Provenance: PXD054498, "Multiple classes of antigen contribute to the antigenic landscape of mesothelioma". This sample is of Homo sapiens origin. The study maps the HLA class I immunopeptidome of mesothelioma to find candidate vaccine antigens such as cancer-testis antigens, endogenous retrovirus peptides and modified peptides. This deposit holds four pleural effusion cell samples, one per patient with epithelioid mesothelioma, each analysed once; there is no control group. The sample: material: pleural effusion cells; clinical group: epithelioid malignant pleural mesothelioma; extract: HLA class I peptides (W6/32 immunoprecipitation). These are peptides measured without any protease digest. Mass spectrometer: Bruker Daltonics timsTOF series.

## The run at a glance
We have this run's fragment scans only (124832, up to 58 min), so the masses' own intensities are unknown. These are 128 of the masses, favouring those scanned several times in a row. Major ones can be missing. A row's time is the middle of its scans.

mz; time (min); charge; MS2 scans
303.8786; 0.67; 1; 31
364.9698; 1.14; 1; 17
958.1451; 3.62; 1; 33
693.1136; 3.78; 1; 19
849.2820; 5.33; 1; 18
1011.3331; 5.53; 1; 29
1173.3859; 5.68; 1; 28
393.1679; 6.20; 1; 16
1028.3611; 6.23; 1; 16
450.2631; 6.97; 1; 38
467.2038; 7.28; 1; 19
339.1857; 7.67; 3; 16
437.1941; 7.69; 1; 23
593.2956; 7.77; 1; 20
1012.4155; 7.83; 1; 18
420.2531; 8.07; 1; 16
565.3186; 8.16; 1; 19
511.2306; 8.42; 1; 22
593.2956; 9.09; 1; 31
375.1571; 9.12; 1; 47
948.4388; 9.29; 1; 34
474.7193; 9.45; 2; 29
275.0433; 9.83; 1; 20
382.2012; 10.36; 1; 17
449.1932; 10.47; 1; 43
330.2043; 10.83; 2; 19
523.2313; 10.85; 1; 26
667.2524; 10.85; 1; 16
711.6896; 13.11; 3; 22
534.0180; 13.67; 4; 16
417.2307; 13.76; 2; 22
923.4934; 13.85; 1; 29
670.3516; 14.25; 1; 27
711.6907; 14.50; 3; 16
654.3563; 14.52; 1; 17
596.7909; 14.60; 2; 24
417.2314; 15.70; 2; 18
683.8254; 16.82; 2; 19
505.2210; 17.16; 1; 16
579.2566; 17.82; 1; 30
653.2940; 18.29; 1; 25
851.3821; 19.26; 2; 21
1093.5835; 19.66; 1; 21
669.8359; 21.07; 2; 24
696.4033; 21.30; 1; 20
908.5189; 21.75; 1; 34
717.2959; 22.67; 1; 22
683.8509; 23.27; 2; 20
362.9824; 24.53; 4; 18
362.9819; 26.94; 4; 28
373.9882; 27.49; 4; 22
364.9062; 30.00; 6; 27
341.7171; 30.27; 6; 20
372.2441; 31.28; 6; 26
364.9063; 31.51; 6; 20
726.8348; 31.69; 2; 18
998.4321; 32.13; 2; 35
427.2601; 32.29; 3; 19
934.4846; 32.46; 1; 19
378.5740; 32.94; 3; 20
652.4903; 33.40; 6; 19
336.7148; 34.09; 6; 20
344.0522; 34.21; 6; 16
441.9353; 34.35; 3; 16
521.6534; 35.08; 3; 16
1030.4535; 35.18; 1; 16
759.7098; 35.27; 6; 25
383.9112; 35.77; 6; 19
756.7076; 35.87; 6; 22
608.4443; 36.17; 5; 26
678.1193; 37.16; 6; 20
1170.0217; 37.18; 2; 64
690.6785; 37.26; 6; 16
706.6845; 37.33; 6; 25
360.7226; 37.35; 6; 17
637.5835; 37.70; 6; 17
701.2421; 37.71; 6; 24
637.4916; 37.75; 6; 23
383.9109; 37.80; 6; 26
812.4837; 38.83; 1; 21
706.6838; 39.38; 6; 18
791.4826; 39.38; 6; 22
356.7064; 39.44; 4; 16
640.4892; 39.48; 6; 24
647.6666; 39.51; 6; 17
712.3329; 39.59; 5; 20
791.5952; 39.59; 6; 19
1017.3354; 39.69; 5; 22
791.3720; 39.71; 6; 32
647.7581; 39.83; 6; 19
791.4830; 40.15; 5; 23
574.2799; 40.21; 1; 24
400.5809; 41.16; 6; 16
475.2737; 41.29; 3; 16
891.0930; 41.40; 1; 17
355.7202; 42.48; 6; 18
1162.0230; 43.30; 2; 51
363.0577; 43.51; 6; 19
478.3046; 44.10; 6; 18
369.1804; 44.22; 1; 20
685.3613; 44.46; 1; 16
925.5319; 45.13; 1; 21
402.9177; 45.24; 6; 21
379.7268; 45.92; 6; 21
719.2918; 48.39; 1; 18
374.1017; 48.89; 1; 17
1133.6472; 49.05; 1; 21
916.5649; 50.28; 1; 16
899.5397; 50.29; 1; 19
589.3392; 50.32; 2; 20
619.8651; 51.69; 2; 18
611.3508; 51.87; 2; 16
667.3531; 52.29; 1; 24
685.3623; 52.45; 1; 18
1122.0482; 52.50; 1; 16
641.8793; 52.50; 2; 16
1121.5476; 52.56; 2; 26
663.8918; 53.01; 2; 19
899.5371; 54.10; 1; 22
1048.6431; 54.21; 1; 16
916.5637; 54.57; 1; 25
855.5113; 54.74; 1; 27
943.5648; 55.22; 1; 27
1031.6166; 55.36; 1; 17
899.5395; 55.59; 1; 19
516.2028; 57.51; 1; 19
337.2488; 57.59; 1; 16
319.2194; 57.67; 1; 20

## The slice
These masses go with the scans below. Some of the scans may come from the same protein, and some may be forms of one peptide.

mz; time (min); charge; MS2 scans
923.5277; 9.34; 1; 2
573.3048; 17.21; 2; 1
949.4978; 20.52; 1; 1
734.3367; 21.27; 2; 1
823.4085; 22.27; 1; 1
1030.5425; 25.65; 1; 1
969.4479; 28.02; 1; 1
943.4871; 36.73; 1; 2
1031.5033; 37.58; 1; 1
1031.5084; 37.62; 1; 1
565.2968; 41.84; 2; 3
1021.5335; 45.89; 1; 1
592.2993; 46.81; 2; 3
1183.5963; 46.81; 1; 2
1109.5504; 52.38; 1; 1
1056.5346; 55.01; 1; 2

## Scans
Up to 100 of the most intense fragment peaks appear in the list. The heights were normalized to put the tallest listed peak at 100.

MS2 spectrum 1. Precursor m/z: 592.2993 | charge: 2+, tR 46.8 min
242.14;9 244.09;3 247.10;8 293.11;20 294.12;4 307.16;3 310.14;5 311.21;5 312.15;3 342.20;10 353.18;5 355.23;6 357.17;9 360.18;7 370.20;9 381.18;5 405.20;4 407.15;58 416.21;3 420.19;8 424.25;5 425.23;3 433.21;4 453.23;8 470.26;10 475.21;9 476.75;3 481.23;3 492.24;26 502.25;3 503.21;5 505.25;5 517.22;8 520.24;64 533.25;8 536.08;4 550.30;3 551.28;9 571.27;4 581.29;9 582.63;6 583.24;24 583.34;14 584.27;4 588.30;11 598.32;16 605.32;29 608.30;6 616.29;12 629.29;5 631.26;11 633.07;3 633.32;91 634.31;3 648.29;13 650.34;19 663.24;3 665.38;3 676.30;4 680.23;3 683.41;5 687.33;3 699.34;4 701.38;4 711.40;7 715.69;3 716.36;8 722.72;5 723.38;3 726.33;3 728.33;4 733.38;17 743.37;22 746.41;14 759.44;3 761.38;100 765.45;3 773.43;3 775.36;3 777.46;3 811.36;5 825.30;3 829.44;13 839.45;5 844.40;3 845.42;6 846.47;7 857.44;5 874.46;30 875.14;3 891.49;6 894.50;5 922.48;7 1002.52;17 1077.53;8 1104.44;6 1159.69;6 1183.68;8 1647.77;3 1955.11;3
Top hit: YQDLLQLQY
P(correct): 0.98
Annotation: 244.09: QD internal, 293.11: y2-NH3, 310.14: y2, 342.20: DLL internal, 355.23: LLQ internal, 357.17: QDL internal, 370.20: QLQ internal, 407.15: b3, 470.26: QDLL internal, 492.24: a4, 503.21: b4-NH3, 520.24: b4, 551.28: y4, 605.32: a5, 616.29: b5-NH3, 633.32: b5, 634.31: b5 13C, 733.38: a6, 743.37: b6-H2O, 761.38: b6, 777.46: y6, 846.47: a7, 857.44: b7-NH3, 874.46: b7, 1002.52: b8

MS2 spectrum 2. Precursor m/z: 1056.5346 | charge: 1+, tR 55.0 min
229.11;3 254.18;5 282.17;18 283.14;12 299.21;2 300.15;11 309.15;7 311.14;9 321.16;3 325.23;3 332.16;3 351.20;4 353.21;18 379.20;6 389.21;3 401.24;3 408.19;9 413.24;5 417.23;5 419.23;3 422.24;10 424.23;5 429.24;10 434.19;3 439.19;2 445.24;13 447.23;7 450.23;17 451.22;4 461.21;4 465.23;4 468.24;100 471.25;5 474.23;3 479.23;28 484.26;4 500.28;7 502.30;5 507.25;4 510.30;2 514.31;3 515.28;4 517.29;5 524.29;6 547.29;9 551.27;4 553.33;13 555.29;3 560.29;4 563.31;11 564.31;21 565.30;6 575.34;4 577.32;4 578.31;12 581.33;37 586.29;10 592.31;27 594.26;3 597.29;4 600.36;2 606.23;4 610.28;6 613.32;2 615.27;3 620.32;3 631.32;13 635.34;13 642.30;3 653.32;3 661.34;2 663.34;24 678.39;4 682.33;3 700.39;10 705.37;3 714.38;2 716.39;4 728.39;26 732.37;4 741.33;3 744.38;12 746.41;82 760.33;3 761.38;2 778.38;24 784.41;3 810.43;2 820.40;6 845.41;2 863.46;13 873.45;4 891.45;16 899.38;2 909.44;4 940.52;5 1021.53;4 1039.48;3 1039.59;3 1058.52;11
Top hit: FYPAIADLF
P(correct): 0.99
Annotation: 282.17: PAI internal, 283.14: a2, 300.15: IAD internal, 311.14: b2, 332.16: YPA internal, 353.21: PAIA internal, 408.19: b3, 413.24: IADL internal, 445.24: YPAI internal, 447.23: y4-H2O, 451.22: a4, 461.21: b4-H2O, 465.23: y4, 468.24: PAIAD internal, 479.23: b4, 560.29: y5-H2O, 564.31: a5, 578.31: y5, 581.33: PAIADL internal, 592.31: b5, 631.32: y6-H2O, 635.34: a6, 663.34: b6, 728.39: y7-H2O, 746.41: y7, 760.33: b7-H2O, 778.38: b7, 863.46: a8, 873.45: b8-H2O, 891.45: b8, 909.44: y8, 1039.48: p-NH3

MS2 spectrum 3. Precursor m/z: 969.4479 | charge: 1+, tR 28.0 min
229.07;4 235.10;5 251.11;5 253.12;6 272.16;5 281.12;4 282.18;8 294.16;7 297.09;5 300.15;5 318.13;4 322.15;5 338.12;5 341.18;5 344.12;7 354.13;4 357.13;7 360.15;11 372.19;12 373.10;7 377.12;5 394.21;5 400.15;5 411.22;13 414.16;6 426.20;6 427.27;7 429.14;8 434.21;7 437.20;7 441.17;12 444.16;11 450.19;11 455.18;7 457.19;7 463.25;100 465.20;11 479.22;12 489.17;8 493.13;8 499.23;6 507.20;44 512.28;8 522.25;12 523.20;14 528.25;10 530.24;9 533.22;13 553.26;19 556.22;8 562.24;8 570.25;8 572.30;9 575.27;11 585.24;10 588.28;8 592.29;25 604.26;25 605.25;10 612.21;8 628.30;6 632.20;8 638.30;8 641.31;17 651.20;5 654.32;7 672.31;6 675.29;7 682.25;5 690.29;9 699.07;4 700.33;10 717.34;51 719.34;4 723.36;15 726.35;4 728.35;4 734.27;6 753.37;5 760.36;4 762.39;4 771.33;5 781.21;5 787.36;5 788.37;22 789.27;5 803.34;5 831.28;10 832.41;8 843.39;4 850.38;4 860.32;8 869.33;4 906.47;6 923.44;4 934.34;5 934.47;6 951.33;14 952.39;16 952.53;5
Top hit: FTEEPIAY
P(correct): 0.95
Annotation: 253.12: y2, 282.18: PIA internal, 411.22: EPIA internal, 457.19: TEEP internal, 463.25: y4, 479.22: a4, 507.20: b4, 592.29: y5, 604.26: b5, 717.34: b6, 788.37: b7

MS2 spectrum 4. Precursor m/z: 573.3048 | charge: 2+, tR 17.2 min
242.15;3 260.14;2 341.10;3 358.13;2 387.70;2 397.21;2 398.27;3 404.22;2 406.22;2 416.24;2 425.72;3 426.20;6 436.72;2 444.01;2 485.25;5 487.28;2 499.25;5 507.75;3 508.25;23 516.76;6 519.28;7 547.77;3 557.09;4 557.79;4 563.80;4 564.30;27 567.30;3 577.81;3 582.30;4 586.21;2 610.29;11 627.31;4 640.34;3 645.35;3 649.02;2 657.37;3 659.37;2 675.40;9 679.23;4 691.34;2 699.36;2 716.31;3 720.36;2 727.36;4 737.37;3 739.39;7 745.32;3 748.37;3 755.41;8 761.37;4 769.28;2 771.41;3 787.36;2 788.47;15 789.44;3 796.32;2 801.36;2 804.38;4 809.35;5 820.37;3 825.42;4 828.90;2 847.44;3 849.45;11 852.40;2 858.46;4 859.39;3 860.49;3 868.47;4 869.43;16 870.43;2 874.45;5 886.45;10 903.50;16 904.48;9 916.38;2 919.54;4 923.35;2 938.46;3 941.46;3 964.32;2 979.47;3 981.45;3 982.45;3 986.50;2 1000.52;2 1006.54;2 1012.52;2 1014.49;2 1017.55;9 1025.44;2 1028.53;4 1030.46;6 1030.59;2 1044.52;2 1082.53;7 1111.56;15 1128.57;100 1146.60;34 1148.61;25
Top hit: QNDLRKMQL
P(correct): 0.99
Annotation: 242.15: y2-H2O, 260.14: y4(2+), 341.10: b3-NH3, 358.13: b3, 398.27: LRK internal, 416.24: RKM internal, 499.25: b8-NH3(2+), 507.75: b8(2+), 519.28: y4, 564.30: p-H2O(2+), 610.29: b5-NH3, 627.31: b5, 675.40: y5, 737.37: b6-H2O, 755.41: b6, 788.47: y6, 858.46: a7, 868.47: b7-H2O, 869.43: b7-NH3, 870.43: b7-NH3 13C, 886.45: b7, 903.50: y7, 986.50: a8, 1000.52: y8-NH3, 1014.49: b8, 1017.55: y8

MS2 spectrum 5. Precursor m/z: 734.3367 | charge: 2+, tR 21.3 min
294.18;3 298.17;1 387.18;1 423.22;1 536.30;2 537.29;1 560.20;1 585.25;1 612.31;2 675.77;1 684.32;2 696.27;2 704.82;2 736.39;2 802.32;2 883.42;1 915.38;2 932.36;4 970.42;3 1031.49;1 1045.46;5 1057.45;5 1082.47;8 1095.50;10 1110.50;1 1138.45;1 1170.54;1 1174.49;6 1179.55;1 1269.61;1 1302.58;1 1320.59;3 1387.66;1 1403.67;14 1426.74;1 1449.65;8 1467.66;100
Top hit: [Acetyl]-SDKPDM[Oxidation]AEIEKF
P(correct): 0.99
Annotation: 294.18: y2, 423.22: y3, 536.30: y4, 585.25: b5, 736.39: y6, 883.42: y7, 932.36: b8, 1031.49: y9-CH4SO, 1045.46: b9, 1095.50: y9, 1110.50: b10-CH4SO, 1174.49: b10, 1302.58: b11, 1467.66: p

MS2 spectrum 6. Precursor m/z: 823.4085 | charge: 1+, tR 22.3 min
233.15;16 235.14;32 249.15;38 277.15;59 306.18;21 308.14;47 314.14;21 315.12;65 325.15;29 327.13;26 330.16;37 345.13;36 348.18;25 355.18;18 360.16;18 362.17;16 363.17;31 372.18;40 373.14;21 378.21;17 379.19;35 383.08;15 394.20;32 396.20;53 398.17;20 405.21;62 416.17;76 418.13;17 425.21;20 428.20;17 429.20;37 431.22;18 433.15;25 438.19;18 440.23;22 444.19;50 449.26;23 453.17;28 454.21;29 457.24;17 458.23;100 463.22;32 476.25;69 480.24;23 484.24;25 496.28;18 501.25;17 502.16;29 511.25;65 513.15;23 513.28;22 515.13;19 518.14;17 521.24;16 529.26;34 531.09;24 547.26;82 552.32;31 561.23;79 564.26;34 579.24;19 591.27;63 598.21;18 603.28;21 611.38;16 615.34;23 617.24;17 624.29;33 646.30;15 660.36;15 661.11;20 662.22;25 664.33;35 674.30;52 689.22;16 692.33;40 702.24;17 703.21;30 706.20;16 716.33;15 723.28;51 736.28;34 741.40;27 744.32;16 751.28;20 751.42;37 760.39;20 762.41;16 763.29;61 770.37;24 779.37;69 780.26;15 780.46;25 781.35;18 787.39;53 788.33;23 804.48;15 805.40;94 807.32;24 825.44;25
Top hit: YIAGADTI
P(correct): 0.80
Competing matches: YLATDQL, 0.15
The evidence is split between these peptides.
Annotation under the best match: 233.15: y2, 249.15: a2, 277.15: b2, 315.12: AGAD internal, 330.16: y3-H2O, 348.18: b3, 405.21: b4, 458.23: b5-H2O, 476.25: b5, 529.26: y6-H2O, 547.26: y6, 591.27: b6, 660.36: y7, 664.33: a7, 674.30: b7-H2O, 692.33: b7, 805.40: p-H2O

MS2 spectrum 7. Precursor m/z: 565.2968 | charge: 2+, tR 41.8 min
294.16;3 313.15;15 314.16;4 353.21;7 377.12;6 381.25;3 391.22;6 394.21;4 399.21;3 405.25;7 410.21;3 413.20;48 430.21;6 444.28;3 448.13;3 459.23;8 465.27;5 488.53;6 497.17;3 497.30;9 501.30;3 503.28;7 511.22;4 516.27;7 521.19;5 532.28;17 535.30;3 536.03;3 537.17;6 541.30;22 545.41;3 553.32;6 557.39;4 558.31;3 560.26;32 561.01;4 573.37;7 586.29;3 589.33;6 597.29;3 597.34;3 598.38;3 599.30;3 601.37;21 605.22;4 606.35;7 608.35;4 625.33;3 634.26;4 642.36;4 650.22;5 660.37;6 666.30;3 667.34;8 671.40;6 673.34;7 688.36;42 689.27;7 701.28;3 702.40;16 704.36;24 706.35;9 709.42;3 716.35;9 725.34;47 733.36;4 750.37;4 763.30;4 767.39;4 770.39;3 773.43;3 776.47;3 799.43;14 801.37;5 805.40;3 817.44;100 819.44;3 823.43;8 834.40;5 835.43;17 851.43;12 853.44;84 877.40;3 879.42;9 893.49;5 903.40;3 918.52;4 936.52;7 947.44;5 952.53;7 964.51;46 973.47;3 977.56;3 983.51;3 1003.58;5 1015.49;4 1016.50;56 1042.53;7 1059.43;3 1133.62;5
Top hit: IYKPVTDFF
P(correct): 0.99
Annotation: 313.15: y2, 405.25: b3, 413.20: PVTD internal, 511.22: y4-H2O, 560.26: PVTDF internal, 573.37: a5, 601.37: b5, 702.40: b6, 725.34: y6, 799.43: b7-H2O, 817.44: b7, 835.43: y7-H2O, 853.44: y7, 964.51: b8, 1016.50: y8

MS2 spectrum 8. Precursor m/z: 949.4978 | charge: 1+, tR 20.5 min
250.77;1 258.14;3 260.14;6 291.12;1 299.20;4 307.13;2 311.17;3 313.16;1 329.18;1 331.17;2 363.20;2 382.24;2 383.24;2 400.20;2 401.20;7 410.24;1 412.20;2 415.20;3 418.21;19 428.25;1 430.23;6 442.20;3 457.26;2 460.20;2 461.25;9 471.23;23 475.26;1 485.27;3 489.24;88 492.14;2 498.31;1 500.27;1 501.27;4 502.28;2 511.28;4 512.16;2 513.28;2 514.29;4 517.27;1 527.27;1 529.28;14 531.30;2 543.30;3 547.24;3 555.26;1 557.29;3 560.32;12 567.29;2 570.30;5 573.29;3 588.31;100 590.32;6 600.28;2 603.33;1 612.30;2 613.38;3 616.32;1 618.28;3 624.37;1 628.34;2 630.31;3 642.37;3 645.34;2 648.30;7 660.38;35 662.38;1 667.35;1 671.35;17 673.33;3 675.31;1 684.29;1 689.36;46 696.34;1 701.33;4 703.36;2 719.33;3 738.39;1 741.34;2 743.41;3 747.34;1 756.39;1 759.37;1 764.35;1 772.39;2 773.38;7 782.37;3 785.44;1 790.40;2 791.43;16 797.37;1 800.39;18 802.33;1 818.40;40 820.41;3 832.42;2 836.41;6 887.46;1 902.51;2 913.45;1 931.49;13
Top hit: SAMKAVTEL
P(correct): 0.99
Annotation: 260.14: MK internal, 299.20: KAV internal, 331.17: AMK internal, 400.20: b4-H2O, 401.20: AVTE internal, 418.21: b4, 461.25: y4, 471.23: b5-H2O, 489.24: b5, 514.29: y5-H2O, 560.32: a6, 570.30: b6-H2O, 588.31: b6, 642.37: y6-H2O, 660.38: y6, 671.35: b7-H2O, 689.36: b7, 790.40: a8, 791.43: y7, 800.39: b8-H2O, 818.40: b8, 931.49: p-H2O

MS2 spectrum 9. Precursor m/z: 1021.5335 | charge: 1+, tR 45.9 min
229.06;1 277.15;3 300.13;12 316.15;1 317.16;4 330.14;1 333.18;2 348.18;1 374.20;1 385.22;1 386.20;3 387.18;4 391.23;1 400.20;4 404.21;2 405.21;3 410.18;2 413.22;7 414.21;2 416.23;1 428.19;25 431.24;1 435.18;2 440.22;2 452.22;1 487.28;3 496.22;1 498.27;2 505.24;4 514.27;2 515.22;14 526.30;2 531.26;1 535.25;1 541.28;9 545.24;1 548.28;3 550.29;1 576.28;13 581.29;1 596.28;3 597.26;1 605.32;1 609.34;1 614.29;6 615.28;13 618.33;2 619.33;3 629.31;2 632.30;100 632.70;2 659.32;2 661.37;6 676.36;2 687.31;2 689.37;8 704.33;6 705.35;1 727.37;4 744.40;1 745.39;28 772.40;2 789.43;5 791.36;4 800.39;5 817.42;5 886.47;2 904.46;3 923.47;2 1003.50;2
Top hit: LYLPMAQSV
P(correct): 0.99
Annotation: 277.15: b2, 300.13: PMA internal, 333.18: y3, 374.20: YLP internal, 386.20: y4-H2O, 387.18: y4-NH3, 404.21: y4, 413.22: LPMA internal, 428.19: PMAQ internal, 487.28: b4, 515.22: PMAQS internal, 535.25: y5, 614.29: y6-H2O, 615.28: y6-NH3, 618.33: b5, 632.30: y6, 661.37: a6, 689.37: b6, 727.37: y7-H2O, 745.39: y7, 789.43: a7, 800.39: b7-NH3, 817.42: b7, 886.47: b8-H2O, 904.46: b8, 1003.50: p-H2O

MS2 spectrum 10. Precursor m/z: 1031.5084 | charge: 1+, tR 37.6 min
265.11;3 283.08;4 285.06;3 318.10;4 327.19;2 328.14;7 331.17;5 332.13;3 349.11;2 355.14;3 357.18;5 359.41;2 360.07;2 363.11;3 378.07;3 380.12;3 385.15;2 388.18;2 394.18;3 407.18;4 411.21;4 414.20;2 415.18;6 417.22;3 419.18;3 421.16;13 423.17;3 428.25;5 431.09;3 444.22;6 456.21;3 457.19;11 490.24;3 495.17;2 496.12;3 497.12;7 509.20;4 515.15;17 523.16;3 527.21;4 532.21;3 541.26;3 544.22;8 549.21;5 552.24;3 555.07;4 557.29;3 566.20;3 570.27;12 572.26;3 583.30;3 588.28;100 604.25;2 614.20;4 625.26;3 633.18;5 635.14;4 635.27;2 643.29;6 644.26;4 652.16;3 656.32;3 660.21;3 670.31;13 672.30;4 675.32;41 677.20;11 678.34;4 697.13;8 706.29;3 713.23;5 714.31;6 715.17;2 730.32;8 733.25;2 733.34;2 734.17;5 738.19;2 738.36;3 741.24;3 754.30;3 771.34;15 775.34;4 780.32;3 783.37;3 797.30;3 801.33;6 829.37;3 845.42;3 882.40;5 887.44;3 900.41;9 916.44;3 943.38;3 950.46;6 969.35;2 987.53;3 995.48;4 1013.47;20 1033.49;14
Top hit: WAVSPETEL
P(correct): 0.55
Competing matches: GLWSPEQKS, 0.35
The evidence is split between these peptides.
Annotation under the best match: 328.14: PET internal, 357.18: b3, 415.18: SPET internal, 444.22: b4, 457.19: PETE internal, 541.26: b5, 570.27: y5-H2O, 588.28: y5, 670.31: b6, 675.32: y6, 771.34: b7, 845.42: y8, 882.40: b8-H2O, 900.41: b8, 1013.47: p-H2O

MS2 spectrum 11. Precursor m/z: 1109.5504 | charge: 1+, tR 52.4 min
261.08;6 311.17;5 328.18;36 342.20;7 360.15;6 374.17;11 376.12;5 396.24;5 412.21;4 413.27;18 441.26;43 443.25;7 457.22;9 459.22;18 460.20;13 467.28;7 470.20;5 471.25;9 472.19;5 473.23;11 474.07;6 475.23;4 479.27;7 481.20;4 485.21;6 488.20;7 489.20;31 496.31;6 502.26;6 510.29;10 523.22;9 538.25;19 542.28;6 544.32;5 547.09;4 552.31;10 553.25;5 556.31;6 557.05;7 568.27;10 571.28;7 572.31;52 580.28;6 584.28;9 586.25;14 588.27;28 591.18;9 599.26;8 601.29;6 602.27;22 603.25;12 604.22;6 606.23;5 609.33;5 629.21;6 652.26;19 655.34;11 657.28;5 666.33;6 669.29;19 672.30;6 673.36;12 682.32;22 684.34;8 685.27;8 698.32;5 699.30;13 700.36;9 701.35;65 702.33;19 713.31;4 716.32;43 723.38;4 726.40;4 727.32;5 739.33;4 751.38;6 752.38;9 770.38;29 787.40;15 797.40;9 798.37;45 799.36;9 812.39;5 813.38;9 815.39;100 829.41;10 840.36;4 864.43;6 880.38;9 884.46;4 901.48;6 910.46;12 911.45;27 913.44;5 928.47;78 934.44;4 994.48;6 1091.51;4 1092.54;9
Top hit: VIDIMENLY
P(correct): 0.99
Annotation: 261.08: ME internal, 328.18: b3, 342.20: IDI internal, 360.15: DIM internal, 374.17: IME internal, 413.27: a4, 441.26: b4, 473.23: IDIM internal, 489.20: DIME internal, 538.25: y4, 544.32: a5, 572.31: b5, 652.26: y5-NH3, 669.29: y5, 673.36: a6, 701.35: b6, 787.40: a7, 798.37: b7-NH3, 799.36: b7-NH3 13C, 815.39: b7, 880.38: y7-NH3, 910.46: b8-H2O, 911.45: b8-NH3, 928.47: b8, 1092.54: p-NH3

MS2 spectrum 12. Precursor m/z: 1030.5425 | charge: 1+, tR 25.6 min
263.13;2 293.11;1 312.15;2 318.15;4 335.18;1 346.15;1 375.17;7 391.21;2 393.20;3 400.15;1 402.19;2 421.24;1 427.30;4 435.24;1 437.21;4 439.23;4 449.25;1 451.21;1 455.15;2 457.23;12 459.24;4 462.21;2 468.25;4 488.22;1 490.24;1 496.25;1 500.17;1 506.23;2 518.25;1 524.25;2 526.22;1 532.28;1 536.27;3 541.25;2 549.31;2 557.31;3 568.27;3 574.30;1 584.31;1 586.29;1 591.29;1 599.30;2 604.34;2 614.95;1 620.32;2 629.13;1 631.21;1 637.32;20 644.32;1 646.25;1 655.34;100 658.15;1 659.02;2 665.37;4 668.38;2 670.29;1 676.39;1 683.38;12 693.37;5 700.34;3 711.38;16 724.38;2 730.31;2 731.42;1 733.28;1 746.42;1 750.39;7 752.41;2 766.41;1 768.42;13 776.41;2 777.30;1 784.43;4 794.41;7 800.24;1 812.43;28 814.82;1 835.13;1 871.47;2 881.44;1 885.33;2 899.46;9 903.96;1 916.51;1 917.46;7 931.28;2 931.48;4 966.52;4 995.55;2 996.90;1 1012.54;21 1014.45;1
Top hit: VYLPTHTSL
P(correct): 0.99
Annotation: 263.13: b2, 437.21: PTHT internal, 439.23: y4-H2O, 449.25: LPTH internal, 457.23: y4, 524.25: PTHTS internal, 637.32: y6-H2O, 655.34: y6, 683.38: a6, 693.37: b6-H2O, 711.38: b6, 750.39: y7-H2O, 768.42: y7, 784.43: a7, 794.41: b7-H2O, 812.43: b7, 871.47: a8, 881.44: b8-H2O, 899.46: b8, 931.48: y8, 1012.54: p-H2O

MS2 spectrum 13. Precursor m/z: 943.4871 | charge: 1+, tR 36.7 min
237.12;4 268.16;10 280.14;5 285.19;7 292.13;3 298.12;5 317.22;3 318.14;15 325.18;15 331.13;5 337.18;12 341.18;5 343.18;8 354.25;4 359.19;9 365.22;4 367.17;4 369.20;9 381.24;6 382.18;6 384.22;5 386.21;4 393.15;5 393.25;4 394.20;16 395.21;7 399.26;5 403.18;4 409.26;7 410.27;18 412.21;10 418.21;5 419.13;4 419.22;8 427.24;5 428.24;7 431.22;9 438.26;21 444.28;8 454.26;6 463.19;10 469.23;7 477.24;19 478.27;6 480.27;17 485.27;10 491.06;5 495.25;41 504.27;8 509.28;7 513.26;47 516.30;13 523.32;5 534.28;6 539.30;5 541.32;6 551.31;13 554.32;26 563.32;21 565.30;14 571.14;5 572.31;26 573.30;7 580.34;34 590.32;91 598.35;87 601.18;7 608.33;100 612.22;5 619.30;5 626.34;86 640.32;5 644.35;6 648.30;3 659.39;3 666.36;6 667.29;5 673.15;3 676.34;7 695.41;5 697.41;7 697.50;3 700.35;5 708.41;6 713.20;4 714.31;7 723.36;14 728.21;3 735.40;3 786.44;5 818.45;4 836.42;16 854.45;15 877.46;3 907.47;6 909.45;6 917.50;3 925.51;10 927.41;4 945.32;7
Top hit: GPLGSTIPMA
P(correct): 0.99
Annotation: 268.16: b3, 318.14: y3, 325.18: b4, 359.19: LGST internal, 384.22: a5, 394.20: b5-H2O, 412.21: b5, 431.22: y4, 485.27: a6, 495.25: b6-H2O, 513.26: b6, 598.35: a7, 608.33: b7-H2O, 619.30: y6, 626.34: b7, 676.34: y7, 836.42: b9-H2O, 854.45: b9

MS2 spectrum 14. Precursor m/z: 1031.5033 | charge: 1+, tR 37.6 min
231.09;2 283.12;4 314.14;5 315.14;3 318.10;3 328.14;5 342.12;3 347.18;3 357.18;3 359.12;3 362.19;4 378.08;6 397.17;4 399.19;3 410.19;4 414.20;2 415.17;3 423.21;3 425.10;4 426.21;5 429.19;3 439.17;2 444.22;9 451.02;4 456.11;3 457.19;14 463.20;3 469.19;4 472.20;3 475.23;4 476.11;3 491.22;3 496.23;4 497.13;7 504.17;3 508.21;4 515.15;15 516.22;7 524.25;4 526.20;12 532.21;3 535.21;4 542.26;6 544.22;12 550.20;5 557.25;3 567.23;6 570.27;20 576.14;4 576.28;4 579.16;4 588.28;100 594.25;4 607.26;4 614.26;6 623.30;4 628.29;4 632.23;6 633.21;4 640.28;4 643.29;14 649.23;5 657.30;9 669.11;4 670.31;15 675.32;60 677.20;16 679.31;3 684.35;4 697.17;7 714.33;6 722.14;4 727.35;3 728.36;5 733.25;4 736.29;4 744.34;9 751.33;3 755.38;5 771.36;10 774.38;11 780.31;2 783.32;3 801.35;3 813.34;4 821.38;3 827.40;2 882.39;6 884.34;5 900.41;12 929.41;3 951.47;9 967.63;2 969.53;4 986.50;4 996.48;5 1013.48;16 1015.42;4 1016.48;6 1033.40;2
Top hit: WAVSPETEL
P(correct): 0.98
Annotation: 231.09: ET internal, 328.14: PET internal, 362.19: y3, 415.17: SPET internal, 426.21: b4-H2O, 444.22: b4, 457.19: PETE internal, 570.27: y5-H2O, 588.28: y5, 657.30: y6-H2O, 670.31: b6, 675.32: y6, 771.36: b7, 774.38: y7, 827.40: y8-H2O, 882.39: b8-H2O, 900.41: b8, 1013.48: p-H2O

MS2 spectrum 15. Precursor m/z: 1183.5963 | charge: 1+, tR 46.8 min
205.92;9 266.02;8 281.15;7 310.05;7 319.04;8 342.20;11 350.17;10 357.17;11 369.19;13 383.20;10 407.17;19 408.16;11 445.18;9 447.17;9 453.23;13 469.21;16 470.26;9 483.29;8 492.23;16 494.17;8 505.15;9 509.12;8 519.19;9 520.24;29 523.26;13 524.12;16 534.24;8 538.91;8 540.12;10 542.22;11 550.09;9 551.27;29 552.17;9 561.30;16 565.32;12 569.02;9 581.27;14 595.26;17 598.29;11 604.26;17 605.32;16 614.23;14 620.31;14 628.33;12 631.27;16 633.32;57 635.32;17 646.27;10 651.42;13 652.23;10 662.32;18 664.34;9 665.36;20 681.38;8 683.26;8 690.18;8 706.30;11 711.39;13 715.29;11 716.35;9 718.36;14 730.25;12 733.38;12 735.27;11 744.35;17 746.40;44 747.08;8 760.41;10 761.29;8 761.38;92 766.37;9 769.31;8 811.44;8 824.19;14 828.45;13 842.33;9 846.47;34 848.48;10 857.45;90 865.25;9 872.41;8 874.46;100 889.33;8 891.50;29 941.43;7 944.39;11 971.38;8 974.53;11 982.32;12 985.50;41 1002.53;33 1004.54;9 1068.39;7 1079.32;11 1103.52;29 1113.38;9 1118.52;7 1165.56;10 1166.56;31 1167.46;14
Same neutral mass as scan 1, at another charge and at about the same time. Recurring here: that scan's b4, b5, b6, b7, b8 and y4.
Top hit: YQDLLQLQY
P(correct): 0.99
Annotation: 342.20: DLL internal, 357.17: QDL internal, 407.17: b3, 408.16: b3 13C, 470.26: QDLL internal, 483.29: LQLQ internal, 520.24: b4, 534.24: y4-NH3, 551.27: y4, 605.32: a5, 633.32: b5, 664.34: y5, 733.38: a6, 744.35: b6-NH3, 760.41: y6-NH3, 761.38: b6, 846.47: a7, 857.45: b7-NH3, 874.46: b7, 974.53: a8, 985.50: b8-NH3, 1002.53: b8, 1165.56: p-H2O, 1166.56: p-NH3

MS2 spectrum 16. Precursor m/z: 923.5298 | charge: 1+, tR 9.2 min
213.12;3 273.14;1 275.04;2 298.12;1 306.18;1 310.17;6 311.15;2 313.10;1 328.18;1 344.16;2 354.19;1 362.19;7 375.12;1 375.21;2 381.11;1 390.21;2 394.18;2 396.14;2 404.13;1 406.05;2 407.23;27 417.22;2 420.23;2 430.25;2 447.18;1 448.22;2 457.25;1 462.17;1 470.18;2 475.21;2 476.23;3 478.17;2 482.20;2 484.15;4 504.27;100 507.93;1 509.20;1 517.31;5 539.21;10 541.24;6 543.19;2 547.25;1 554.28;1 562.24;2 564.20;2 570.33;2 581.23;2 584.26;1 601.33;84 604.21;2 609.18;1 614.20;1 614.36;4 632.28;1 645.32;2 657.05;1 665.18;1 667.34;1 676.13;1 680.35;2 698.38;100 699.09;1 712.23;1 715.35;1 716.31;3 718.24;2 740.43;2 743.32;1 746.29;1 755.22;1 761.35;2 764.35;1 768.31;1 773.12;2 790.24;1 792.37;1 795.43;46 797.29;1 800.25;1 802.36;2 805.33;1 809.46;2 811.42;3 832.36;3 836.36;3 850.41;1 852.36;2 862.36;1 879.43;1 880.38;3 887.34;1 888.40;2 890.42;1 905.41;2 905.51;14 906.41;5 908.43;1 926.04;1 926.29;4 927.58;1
Top hit: KPPPPPPPP
P(correct): 0.98
Annotation: 310.17: y3, 407.23: y4, 504.27: y5, 517.31: b5, 601.33: y6, 614.36: b6, 698.38: y7, 795.43: y8, 905.51: p-H2O

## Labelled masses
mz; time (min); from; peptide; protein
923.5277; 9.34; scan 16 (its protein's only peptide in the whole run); KPPPPPPPP; MED19 (rests on one peptide)
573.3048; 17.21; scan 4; QNDLRKMQL; SF1
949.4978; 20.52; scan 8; SAMKAVTEL; YWHAH
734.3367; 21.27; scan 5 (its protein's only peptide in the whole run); [Acetyl]-SDKPDM[Oxidation]AEIEKF; TMSB4X (rests on one peptide)
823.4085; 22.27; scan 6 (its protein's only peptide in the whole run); YIAGADTI (uncertain); BTAF1, if the peptide is right (rests on one peptide)
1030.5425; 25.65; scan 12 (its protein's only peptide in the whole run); VYLPTHTSL; MYLIP (rests on one peptide)
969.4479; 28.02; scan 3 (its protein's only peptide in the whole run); FTEEPIAY; PTPRO (rests on one peptide)
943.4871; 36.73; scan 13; GPLGSTIPMA; DAZAP2
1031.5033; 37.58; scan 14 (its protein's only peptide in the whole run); WAVSPETEL; ICOSLG (rests on one peptide)
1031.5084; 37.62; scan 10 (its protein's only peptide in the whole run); WAVSPETEL (uncertain); ICOSLG, if the peptide is right (rests on one peptide)
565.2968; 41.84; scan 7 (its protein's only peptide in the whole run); IYKPVTDFF; LRPPRC (rests on one peptide)
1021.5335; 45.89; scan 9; LYLPMAQSV; DAZAP2
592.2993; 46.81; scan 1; YQDLLQLQY; IQGAP1 (or a close relative)
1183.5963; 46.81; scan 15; YQDLLQLQY; IQGAP1 (or a close relative)
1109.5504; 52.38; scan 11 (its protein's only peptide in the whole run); VIDIMENLY; MAP3K8 (rests on one peptide)
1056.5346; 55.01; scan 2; FYPAIADLF; P3H4

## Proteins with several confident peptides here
- Scans 9 and 13: 2 peptides of DAZ-associated protein 2 (DAZAP2, Q15038). These scans cover residues 70-78 and 81-90 of its 168 residues.